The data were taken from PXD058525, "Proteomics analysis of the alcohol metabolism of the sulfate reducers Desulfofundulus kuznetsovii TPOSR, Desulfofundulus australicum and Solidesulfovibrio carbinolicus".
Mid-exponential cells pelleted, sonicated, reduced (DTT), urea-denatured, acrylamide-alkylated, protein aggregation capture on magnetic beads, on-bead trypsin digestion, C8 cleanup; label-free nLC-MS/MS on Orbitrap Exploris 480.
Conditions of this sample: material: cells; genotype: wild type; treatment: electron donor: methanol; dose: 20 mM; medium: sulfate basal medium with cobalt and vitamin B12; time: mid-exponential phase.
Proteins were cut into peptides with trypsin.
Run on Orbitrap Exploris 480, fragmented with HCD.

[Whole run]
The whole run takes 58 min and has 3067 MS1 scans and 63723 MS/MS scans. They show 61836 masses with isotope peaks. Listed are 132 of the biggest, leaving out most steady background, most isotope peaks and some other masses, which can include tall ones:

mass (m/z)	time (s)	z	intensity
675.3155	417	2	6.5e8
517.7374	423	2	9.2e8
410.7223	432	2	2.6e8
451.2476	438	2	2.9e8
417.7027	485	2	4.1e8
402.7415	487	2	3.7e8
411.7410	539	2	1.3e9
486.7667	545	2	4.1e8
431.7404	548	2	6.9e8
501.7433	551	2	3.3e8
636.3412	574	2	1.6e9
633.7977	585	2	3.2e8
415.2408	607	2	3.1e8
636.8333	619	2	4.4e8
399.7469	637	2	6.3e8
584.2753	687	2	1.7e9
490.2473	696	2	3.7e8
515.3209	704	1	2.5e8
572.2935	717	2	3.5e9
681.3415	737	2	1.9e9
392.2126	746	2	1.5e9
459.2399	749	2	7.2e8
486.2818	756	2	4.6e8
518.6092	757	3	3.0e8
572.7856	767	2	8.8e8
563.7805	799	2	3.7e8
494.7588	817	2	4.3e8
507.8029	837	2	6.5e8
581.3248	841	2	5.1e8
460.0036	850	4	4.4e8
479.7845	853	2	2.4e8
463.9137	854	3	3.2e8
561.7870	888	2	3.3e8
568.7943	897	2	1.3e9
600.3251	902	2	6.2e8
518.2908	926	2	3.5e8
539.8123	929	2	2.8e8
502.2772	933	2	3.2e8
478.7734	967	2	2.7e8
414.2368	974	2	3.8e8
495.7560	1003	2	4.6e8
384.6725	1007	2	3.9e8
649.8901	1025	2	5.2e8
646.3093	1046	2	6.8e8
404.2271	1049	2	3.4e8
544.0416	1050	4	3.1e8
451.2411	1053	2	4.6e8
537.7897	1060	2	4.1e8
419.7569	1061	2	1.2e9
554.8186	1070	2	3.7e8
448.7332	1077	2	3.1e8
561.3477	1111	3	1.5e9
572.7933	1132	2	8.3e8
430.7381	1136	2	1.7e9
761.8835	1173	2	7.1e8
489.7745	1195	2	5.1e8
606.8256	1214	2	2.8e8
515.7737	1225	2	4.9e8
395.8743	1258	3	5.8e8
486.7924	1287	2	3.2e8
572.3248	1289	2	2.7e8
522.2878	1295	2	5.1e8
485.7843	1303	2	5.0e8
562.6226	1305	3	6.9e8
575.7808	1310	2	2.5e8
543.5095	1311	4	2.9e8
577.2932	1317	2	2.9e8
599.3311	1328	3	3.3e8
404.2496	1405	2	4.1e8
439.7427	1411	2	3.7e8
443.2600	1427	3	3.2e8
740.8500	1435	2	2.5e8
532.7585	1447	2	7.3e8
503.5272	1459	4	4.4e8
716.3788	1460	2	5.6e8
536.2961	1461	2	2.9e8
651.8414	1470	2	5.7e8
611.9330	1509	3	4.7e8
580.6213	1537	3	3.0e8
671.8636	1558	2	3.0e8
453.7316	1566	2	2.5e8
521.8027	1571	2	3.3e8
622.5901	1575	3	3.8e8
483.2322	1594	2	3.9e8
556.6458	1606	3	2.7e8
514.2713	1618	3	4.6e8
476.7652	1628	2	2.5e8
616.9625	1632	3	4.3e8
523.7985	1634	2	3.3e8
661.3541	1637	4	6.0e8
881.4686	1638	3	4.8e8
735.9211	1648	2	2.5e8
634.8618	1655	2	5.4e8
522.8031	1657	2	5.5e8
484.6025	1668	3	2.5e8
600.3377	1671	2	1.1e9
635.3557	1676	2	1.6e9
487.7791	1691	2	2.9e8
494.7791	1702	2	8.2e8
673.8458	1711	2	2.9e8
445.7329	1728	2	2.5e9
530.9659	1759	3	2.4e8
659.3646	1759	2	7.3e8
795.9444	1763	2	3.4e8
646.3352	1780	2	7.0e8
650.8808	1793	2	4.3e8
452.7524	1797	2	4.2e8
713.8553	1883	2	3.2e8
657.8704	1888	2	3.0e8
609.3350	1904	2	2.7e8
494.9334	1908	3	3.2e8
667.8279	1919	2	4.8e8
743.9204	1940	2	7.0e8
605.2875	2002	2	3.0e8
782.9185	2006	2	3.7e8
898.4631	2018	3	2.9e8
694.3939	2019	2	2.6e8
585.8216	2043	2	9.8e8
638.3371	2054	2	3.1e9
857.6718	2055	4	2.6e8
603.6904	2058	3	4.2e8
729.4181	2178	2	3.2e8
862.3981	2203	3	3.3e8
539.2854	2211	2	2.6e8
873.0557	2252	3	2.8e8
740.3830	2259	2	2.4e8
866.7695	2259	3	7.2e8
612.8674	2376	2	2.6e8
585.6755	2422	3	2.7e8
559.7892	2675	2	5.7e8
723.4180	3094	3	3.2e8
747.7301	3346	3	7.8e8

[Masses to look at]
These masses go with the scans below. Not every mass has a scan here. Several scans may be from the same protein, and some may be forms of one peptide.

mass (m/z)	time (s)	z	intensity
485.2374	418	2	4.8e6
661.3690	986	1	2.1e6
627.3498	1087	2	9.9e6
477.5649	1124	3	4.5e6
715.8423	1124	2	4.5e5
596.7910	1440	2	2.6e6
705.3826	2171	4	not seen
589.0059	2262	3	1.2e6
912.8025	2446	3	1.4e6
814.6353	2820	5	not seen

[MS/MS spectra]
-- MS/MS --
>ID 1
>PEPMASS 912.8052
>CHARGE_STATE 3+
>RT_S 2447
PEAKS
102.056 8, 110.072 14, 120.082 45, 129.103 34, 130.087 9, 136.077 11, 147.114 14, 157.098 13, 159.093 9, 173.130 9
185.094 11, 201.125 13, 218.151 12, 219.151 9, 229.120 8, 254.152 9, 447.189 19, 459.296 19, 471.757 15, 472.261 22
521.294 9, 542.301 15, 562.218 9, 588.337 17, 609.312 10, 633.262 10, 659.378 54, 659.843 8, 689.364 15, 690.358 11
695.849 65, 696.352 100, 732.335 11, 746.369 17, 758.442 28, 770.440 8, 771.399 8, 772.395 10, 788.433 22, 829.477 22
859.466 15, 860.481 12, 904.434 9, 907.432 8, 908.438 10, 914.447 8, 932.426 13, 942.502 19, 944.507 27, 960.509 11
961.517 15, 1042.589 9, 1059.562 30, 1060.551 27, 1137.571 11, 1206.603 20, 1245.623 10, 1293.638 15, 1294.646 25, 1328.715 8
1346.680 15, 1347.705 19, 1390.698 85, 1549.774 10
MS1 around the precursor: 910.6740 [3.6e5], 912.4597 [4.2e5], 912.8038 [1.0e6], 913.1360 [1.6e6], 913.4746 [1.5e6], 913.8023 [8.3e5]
Peaks accounted for: 147.114 (y1 +K), 218.151 (y2 +A), 459.296 (y4 +LQ), 588.337 (y5 +E), 659.378 (y6 +A), 758.442 (y7 +V), 829.477 (y8 +A), 944.507 (y9 +D), 1206.603 (y11 +FD), 1293.638 (y12 +S), 1390.698 (y13 +P), 695.849 (y13++), 746.369 (y14++ +T), 229.120 (b2 +LD), 542.301 (b5 +KNA), 689.364 (b6 +F), 788.433 (b7 +V), 859.466 (b8 +A), 960.509 (b9 +T), 1245.623 (b12 +VEG), 1346.680 (b13 +T), 129.103 (y1-H2O), 130.087 (y1-NH3), 771.399 (b7-NH3), 942.502 (b9-H2O), 471.757 (b9-H2O++), 521.294 (b10-H2O++), 201.125 (a2), 157.098 (int(PS-CO)), 185.094 (int(PS)), 447.189 (int(PSFD)), 562.218 (int(PSFDD)), 102.056 (Imm-E), 120.082 (Imm-F), 696.352 (y13++ M+1)
Leading candidate: LDKNAFVATVEGTPSFDDAVAELQAK
Confidence: 99%
Protein: Sirohydrochlorin cobaltochelatase (C3Y92_13805, A0A4P6I302, Solidesulfovibrio carbinolicus)

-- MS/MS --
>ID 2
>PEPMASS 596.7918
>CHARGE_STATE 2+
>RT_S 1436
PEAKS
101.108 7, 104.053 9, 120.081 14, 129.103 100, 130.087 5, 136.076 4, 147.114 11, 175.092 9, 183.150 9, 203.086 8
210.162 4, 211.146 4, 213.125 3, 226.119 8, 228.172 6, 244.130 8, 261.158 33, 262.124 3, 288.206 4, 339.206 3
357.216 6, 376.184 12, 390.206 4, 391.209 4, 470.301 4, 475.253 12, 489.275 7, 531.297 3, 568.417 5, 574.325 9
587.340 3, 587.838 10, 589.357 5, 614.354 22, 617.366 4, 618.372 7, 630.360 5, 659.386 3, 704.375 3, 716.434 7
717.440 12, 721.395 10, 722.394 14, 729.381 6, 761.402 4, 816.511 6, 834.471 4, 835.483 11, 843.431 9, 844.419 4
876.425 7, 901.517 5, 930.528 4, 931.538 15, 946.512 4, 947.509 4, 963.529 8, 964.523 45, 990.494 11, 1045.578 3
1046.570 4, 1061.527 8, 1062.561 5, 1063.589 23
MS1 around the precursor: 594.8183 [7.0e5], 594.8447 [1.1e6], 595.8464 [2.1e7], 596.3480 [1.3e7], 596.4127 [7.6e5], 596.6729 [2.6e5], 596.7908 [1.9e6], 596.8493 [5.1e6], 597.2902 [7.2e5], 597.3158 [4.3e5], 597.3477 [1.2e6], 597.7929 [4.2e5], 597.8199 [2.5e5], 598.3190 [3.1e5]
Peaks accounted for: 147.114 (y1 +K), 614.354 (y6), 729.381 (y7 +D), 843.431 (y8 +N), 990.494 (y9 +F), 1061.527 (y10 +A), 203.086 (b2 +MA), 129.103 (y1-H2O), 130.087 (y1-NH3), 228.172 (y2-H2O), 357.216 (y3-H2O), 175.092 (a2), 101.108 (Imm-K), 104.053 (Imm-M), 120.081 (Imm-F)
Leading candidate: MAFNDPAAEVK
Confidence: 99%
Protein: Cytochrome ubiquinol oxidase subunit I (C3Y92_12990, A0A4P6HLR3, Solidesulfovibrio carbinolicus)

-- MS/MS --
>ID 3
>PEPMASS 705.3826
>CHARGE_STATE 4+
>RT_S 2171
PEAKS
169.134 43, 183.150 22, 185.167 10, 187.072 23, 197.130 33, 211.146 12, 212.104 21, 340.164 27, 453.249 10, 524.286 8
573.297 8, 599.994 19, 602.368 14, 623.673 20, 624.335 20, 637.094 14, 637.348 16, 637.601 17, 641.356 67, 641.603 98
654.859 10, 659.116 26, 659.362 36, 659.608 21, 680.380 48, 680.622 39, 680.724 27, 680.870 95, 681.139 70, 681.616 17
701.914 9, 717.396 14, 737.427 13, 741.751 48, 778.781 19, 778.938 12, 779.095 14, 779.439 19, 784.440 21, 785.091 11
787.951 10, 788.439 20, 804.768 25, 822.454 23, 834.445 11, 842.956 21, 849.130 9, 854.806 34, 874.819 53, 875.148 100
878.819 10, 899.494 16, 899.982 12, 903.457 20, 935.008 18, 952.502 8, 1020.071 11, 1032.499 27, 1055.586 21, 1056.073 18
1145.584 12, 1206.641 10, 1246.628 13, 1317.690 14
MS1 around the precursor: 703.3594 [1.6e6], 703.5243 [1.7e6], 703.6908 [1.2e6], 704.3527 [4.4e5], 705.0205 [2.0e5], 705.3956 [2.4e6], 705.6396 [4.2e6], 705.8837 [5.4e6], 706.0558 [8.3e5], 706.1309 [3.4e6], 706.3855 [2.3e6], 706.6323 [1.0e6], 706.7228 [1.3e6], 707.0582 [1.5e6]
Peaks accounted for: none made
Leading candidate: no reliable match

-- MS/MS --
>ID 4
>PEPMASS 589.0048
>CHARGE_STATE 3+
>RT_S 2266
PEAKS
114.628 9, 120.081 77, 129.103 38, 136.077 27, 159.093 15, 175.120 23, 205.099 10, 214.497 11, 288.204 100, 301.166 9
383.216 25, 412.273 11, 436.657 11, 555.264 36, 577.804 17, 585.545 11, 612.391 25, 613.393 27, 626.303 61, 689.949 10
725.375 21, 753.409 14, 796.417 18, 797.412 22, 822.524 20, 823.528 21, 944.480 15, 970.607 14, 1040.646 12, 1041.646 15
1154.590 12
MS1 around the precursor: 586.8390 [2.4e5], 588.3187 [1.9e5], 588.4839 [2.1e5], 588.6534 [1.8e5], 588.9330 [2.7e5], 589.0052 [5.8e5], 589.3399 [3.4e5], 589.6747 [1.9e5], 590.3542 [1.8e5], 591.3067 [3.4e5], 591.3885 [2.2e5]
Peaks accounted for: 175.120 (y1 +R), 383.216 (y3 +HA), 555.264 (y5 +GD), 626.303 (y6 +A), 725.375 (y7 +V), 796.417 (y8 +A), 612.391 (b5), 822.524 (b7 +PL), 1040.646 (b9 +FA), 120.081 (Imm-F), 159.093 (Imm-W), 823.528 (b7 M+1), 1041.646 (b9 M+1)
Leading candidate: KAWLIPLFAVAGDHAR
Confidence: 99%
Protein: Sirohydrochlorin cobaltochelatase (C3Y92_13805, A0A4P6I302, Solidesulfovibrio carbinolicus)

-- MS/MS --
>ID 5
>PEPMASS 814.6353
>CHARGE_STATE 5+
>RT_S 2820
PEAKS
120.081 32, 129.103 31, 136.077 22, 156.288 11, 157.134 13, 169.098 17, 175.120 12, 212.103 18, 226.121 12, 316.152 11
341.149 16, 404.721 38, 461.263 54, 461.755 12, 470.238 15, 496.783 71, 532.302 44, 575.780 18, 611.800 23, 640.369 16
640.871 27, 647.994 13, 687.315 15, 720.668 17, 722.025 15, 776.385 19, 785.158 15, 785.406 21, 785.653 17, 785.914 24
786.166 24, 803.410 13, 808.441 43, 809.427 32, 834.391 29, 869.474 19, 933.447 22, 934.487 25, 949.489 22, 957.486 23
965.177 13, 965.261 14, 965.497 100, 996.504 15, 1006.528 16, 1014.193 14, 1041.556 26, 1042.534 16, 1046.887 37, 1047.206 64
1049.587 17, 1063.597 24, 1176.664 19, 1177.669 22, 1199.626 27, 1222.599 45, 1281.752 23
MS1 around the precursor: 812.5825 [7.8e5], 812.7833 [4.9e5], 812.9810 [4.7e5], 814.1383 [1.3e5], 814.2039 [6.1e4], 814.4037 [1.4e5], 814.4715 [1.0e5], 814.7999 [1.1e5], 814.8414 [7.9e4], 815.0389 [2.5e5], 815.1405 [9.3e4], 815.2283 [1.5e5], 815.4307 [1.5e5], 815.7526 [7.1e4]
Peaks accounted for: 175.120 (y1 +R), 1222.599 (y10), 611.800 (y10++), 949.489 (y16++), 1041.556 (y18++ +AL), 808.441 (b8), 404.721 (b8++), 461.263 (b9++ +L), 496.783 (b10++ +A), 1063.597 (b11 +A), 532.302 (b11++), 1046.887 (b31+++), 785.406 (y6-NH3), 316.152 (int(VTD)), 341.149 (int(PDQ)), 120.081 (Imm-F), 136.077 (Imm-Y)
Leading candidate: RVPSPAEALAALPDQGVTDVALFSLQTVPGHEYHDLVR
Confidence: 90%
Protein: Sirohydrochlorin cobaltochelatase (C3Y92_13805, A0A4P6I302, Solidesulfovibrio carbinolicus)

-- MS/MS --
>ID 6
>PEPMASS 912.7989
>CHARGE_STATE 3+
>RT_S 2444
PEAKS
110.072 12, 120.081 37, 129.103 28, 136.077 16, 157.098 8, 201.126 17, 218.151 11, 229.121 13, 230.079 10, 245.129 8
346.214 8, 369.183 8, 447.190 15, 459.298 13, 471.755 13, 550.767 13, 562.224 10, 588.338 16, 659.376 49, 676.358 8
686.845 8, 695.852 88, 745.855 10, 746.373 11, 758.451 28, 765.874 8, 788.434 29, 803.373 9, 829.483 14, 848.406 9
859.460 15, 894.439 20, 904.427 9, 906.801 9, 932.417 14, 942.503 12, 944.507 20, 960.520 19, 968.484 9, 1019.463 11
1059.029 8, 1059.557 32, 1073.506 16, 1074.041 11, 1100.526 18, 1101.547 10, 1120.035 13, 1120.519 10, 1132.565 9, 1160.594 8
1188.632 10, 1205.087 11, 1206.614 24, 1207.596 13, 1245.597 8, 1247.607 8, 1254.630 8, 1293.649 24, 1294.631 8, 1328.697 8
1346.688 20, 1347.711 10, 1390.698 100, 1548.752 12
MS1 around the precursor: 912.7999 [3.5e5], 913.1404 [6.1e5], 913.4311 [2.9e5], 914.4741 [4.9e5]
The same precursor as scan 1 and at about the same time. The peaks in common include scan 1's y7, y8, y9, y11, y12, y13, y13++ and y14++.
Peaks accounted for: 218.151 (y2 +AK), 346.214 (y3 +Q), 459.298 (y4 +L), 588.338 (y5 +E), 659.376 (y6 +A), 758.451 (y7 +V), 829.483 (y8 +A), 944.507 (y9 +D), 1059.557 (y10 +D), 1206.614 (y11 +F), 1293.649 (y12 +S), 1390.698 (y13 +P), 695.852 (y13++), 746.373 (y14++ +T), 1548.752 (y15 +G), 1254.630 (y24++), 229.121 (b2 +LD), 788.434 (b7), 859.460 (b8 +A), 960.520 (b9 +T), 1188.632 (b11 +VE), 1346.688 (b13 +GT), 129.103 (y1-H2O), 686.845 (y13-H2O++), 765.874 (y15-H2O++), 942.503 (b9-H2O), 471.755 (b9-H2O++), 1328.697 (b13-H2O), 201.126 (a2), 906.801 (parent-H2O+++), 447.190 (int(PSFD)), 120.081 (Imm-F)
Leading candidate: LDKNAFVATVEGTPSFDDAVAELQAK
Confidence: 99%
Protein: Sirohydrochlorin cobaltochelatase (C3Y92_13805, A0A4P6I302, Solidesulfovibrio carbinolicus)

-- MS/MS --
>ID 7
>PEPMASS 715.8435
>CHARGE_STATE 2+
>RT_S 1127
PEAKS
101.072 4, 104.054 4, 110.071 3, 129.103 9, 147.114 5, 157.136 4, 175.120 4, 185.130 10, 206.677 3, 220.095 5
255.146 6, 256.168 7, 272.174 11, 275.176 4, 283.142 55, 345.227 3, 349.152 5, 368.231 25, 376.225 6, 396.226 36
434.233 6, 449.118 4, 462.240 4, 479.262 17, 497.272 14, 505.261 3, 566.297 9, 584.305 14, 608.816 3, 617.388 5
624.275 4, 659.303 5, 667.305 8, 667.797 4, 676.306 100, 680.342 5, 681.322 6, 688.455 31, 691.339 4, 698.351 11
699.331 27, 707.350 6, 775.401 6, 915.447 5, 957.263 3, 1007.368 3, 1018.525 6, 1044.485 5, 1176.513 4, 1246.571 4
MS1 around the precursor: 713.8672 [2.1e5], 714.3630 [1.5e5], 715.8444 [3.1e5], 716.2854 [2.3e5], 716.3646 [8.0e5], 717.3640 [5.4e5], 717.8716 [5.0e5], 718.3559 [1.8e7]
Peaks accounted for: 147.114 (y1 +K), 275.176 (y2 +Q), 376.225 (y3 +T), 505.261 (y4 +E), 691.339 (y5 +W), 915.447 (y7 +SH), 1044.485 (y8 +E), 1246.571 (y10 +AM), 659.303 (y11++ +A), 185.130 (b2 +LA), 256.168 (b3 +A), 129.103 (y1-H2O), 157.136 (a2), 101.072 (Imm-Q), 104.054 (Imm-M), 110.071 (Imm-H)
Leading candidate: LAAMESHWETQK
Confidence: 90%
Protein: Cytochrome ubiquinol oxidase subunit I (C3Y92_12990, A0A4P6HLR3, Solidesulfovibrio carbinolicus)

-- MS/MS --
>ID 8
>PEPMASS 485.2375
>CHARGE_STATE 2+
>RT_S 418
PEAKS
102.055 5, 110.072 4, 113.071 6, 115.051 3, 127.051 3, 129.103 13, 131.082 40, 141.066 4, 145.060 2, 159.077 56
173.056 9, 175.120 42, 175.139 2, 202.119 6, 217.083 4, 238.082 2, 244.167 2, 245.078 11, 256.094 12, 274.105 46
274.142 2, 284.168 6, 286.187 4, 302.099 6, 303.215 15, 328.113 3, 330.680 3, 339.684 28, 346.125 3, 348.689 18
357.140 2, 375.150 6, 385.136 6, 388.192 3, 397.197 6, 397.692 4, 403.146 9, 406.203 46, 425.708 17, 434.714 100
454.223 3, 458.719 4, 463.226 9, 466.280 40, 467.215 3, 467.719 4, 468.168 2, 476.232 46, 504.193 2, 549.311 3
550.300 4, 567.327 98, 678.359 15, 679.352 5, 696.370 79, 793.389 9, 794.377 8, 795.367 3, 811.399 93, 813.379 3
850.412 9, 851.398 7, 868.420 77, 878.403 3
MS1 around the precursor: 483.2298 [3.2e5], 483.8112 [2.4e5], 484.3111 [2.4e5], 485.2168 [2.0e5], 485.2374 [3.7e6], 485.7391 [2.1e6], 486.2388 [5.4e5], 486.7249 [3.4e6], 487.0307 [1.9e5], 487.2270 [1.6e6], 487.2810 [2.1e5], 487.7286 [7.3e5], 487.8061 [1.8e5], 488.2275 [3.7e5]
Peaks accounted for: 175.120 (y1 +R), 303.215 (y2 +K), 466.280 (y3 +Y), 567.327 (y4 +T), 284.168 (y4++), 696.370 (y5 +E), 348.689 (y5++), 811.399 (y6 +D), 406.203 (y6++), 868.420 (y7 +G), 434.714 (y7++), 159.077 (b2 +TG), 274.105 (b3 +D), 403.146 (b4 +E), 504.193 (b5 +T), 286.187 (y2-NH3), 550.300 (y4-NH3), 678.359 (y5-H2O), 339.684 (y5-H2O++), 793.389 (y6-H2O), 794.377 (y6-NH3), 397.197 (y6-H2O++), 397.692 (y6-NH3++), 850.412 (y7-H2O), 851.398 (y7-NH3), 425.708 (y7-H2O++), 141.066 (b2-H2O), 256.094 (b3-H2O), 385.136 (b4-H2O), 131.082 (a2), 375.150 (a4), 476.232 (parent-H2O++), 145.060 (int(GD-CO)), 173.056 (int(GD)), 217.083 (int(DE-CO)), 245.078 (int(DE)), 302.099 (int(GDE)), 328.113 (int(DET-H2O)), 346.125 (int(DET)), 102.055 (Imm-E)
Leading candidate: TGDETYKR
Confidence: 99%
Protein: Cytochrome ubiquinol oxidase subunit I (C3Y92_12990, A0A4P6HLR3, Solidesulfovibrio carbinolicus)

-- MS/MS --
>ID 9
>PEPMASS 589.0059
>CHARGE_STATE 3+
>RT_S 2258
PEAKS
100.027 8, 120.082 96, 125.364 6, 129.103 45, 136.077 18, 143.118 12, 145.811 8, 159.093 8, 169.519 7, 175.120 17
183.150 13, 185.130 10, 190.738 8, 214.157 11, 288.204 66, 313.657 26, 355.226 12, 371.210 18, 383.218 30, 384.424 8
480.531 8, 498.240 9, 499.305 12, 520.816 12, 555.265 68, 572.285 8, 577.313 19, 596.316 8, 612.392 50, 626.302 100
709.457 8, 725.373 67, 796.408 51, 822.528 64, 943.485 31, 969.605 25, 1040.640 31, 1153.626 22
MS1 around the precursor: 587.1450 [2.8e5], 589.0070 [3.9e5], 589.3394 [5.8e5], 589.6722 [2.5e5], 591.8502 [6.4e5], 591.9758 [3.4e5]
The same precursor as scan 4 and at about the same time. The peaks in common include scan 4's b7, b9, y1, y3, y5, y6, y7 and y8.
Peaks accounted for: 175.120 (y1 +R), 383.218 (y3 +HA), 498.240 (y4 +D), 555.265 (y5 +G), 626.302 (y6 +A), 313.657 (y6++), 725.373 (y7 +V), 796.408 (y8 +A), 943.485 (y9 +F), 1153.626 (y11 +PL), 577.313 (y11++), 499.305 (b4), 612.392 (b5 +I), 709.457 (b6 +P), 355.226 (b6++), 822.528 (b7 +L), 969.605 (b8 +F), 1040.640 (b9 +A), 520.816 (b9++), 371.210 (int(AWL)), 120.082 (Imm-F), 159.093 (Imm-W)
Leading candidate: KAWLIPLFAVAGDHAR
Confidence: 99%
Protein: Sirohydrochlorin cobaltochelatase (C3Y92_13805, A0A4P6I302, Solidesulfovibrio carbinolicus)

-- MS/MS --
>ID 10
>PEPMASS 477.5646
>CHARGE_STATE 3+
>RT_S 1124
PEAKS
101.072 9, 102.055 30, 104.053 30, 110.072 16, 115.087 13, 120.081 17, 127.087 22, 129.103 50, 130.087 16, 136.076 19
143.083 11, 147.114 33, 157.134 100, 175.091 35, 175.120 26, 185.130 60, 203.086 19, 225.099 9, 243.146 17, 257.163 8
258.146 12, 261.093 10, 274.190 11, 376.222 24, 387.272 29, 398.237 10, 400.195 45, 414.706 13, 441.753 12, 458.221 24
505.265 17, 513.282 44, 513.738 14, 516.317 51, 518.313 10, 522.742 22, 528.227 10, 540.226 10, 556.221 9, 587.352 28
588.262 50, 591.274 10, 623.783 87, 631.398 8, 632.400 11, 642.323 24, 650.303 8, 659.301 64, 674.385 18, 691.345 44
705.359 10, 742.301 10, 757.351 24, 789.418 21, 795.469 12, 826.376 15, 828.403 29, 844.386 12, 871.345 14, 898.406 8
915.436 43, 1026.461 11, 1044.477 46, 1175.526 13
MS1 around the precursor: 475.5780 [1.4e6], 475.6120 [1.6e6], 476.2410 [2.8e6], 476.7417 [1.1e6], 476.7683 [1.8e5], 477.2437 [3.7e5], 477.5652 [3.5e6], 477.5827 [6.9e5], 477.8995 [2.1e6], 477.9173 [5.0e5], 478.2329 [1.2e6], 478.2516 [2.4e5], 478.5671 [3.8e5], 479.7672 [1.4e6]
The same neutral mass as scan 7, at another charge and at about the same time. Shared peaks include that scan's b2, y1, y3, y4, y5, y7, y8 and y11++.
Peaks accounted for: 147.114 (y1 +K), 376.222 (y3 +TQ), 505.265 (y4 +E), 691.345 (y5 +W), 828.403 (y6 +H), 414.706 (y6++), 915.436 (y7 +S), 458.221 (y7++), 1044.477 (y8 +E), 522.742 (y8++), 1175.526 (y9 +M), 588.262 (y9++), 623.783 (y10++ +A), 659.301 (y11++ +A), 185.130 (b2 +LA), 129.103 (y1-H2O), 130.087 (y1-NH3), 257.163 (y2-H2O), 258.146 (y2-NH3), 898.406 (y7-NH3), 1026.461 (y8-H2O), 513.738 (y8-H2O++), 650.303 (y11-H2O++), 157.134 (a2), 115.087 (int(AA-CO)), 143.083 (int(AA)), 175.091 (int(AM-CO)), 203.086 (int(AM)), 225.099 (int(SH)), 261.093 (int(ME)), 540.226 (int(ESHW)), 101.072 (Imm-Q), 102.055 (Imm-E), 104.053 (Imm-M), 110.072 (Imm-H)
Leading candidate: LAAMESHWETQK
Confidence: 99%
Protein: Cytochrome ubiquinol oxidase subunit I (C3Y92_12990, A0A4P6HLR3, Solidesulfovibrio carbinolicus)
Looks chimeric with: RQDIEDSAELVR (3+, m/z 477.58): 175.120 (y1), 274.190 (y2), 387.272 (y3), 400.195 (b3), 513.282 (b4), 516.317 (y4), 587.352 (y5), 642.323 (b5), 674.385 (y6), 757.351 (b6), 789.418 (y7), 844.386 (b7)

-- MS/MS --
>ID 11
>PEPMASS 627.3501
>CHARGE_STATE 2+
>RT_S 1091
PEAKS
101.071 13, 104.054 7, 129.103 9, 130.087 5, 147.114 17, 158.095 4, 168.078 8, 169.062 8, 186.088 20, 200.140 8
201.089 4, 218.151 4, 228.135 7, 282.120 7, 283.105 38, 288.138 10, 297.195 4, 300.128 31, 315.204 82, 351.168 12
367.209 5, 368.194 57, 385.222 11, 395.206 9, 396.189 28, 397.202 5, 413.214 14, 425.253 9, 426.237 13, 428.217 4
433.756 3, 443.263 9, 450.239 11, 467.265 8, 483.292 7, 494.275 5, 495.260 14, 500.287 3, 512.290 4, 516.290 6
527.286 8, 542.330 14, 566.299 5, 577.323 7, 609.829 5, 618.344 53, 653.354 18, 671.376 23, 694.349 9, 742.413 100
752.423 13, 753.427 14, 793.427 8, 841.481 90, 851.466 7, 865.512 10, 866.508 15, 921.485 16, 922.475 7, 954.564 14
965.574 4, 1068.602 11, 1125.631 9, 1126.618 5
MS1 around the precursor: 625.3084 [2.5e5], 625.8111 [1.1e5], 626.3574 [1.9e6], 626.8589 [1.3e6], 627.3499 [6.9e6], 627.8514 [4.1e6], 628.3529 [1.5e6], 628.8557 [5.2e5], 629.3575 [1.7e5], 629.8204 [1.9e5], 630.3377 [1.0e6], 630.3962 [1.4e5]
Peaks accounted for: 147.114 (y1 +K), 218.151 (y2 +A), 315.204 (y3 +P), 443.263 (y4 +Q), 542.330 (y5 +V), 671.376 (y6 +E), 742.413 (y7 +A), 841.481 (y8 +V), 954.564 (y9 +I), 1068.602 (y10 +N), 1125.631 (y11 +G), 186.088 (b2 +QG), 300.128 (b3 +N), 413.214 (b4 +I), 512.290 (b5 +V), 129.103 (y1-H2O), 130.087 (y1-NH3), 200.140 (y2-H2O), 297.195 (y3-H2O), 425.253 (y4-H2O), 426.237 (y4-NH3), 168.078 (b2-H2O), 169.062 (b2-NH3), 282.120 (b3-H2O), 283.105 (b3-NH3), 395.206 (b4-H2O), 396.189 (b4-NH3), 494.275 (b5-H2O), 495.260 (b5-NH3), 566.299 (b6-NH3), 694.349 (b7-H2O), 793.427 (b8-H2O), 921.485 (b9-H2O), 922.475 (b9-NH3), 101.071 (a1), 158.095 (a2), 385.222 (a4), 618.344 (parent-H2O++), 201.089 (int(AE)), 228.135 (int(NI)), 428.217 (int(AEVQ))
Leading candidate: QGNIVAEVQPAK
Confidence: 99%
Protein: Cytochrome ubiquinol oxidase subunit I (C3Y92_12990, A0A4P6HLR3, Solidesulfovibrio carbinolicus)
Looks chimeric with: VGMVLVHNGVAR (2+, m/z 626.36): 288.138 (b3), 516.290 (y5), 653.354 (y6), 752.423 (y7)

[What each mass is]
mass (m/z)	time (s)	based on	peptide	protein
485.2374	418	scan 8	TGDETYKR	Cytochrome ubiquinol oxidase subunit I (A0A4P6HLR3)
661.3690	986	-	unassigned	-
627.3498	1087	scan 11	QGNIVAEVQPAK	Cytochrome ubiquinol oxidase subunit I (A0A4P6HLR3)
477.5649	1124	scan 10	LAAMESHWETQK	Cytochrome ubiquinol oxidase subunit I (A0A4P6HLR3)
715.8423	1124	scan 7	LAAMESHWETQK	Cytochrome ubiquinol oxidase subunit I (A0A4P6HLR3)
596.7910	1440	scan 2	MAFNDPAAEVK	Cytochrome ubiquinol oxidase subunit I (A0A4P6HLR3)
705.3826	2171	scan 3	unassigned	-
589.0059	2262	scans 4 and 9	KAWLIPLFAVAGDHAR	Sirohydrochlorin cobaltochelatase (A0A4P6I302)
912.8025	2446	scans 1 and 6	LDKNAFVATVEGTPSFDDAVAELQAK	Sirohydrochlorin cobaltochelatase (A0A4P6I302)
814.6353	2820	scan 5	RVPSPAEALAALPDQGVTDVALFSLQTVPGHEYHDLVR	Sirohydrochlorin cobaltochelatase (A0A4P6I302)

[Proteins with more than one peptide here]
- Scans 1, 4, 5, 6 and 9: 3 peptides of Sirohydrochlorin cobaltochelatase (C3Y92_13805, A0A4P6I302, Solidesulfovibrio carbinolicus). These scans cover residues 92-129, 203-228 and 232-247 of its 300 residues.
- Scans 2, 7, 8, 10 and 11: 4 peptides of Cytochrome ubiquinol oxidase subunit I (C3Y92_12990, A0A4P6HLR3, Solidesulfovibrio carbinolicus). These scans cover residues 42-49, 238-261 and 292-302 of its 433 residues.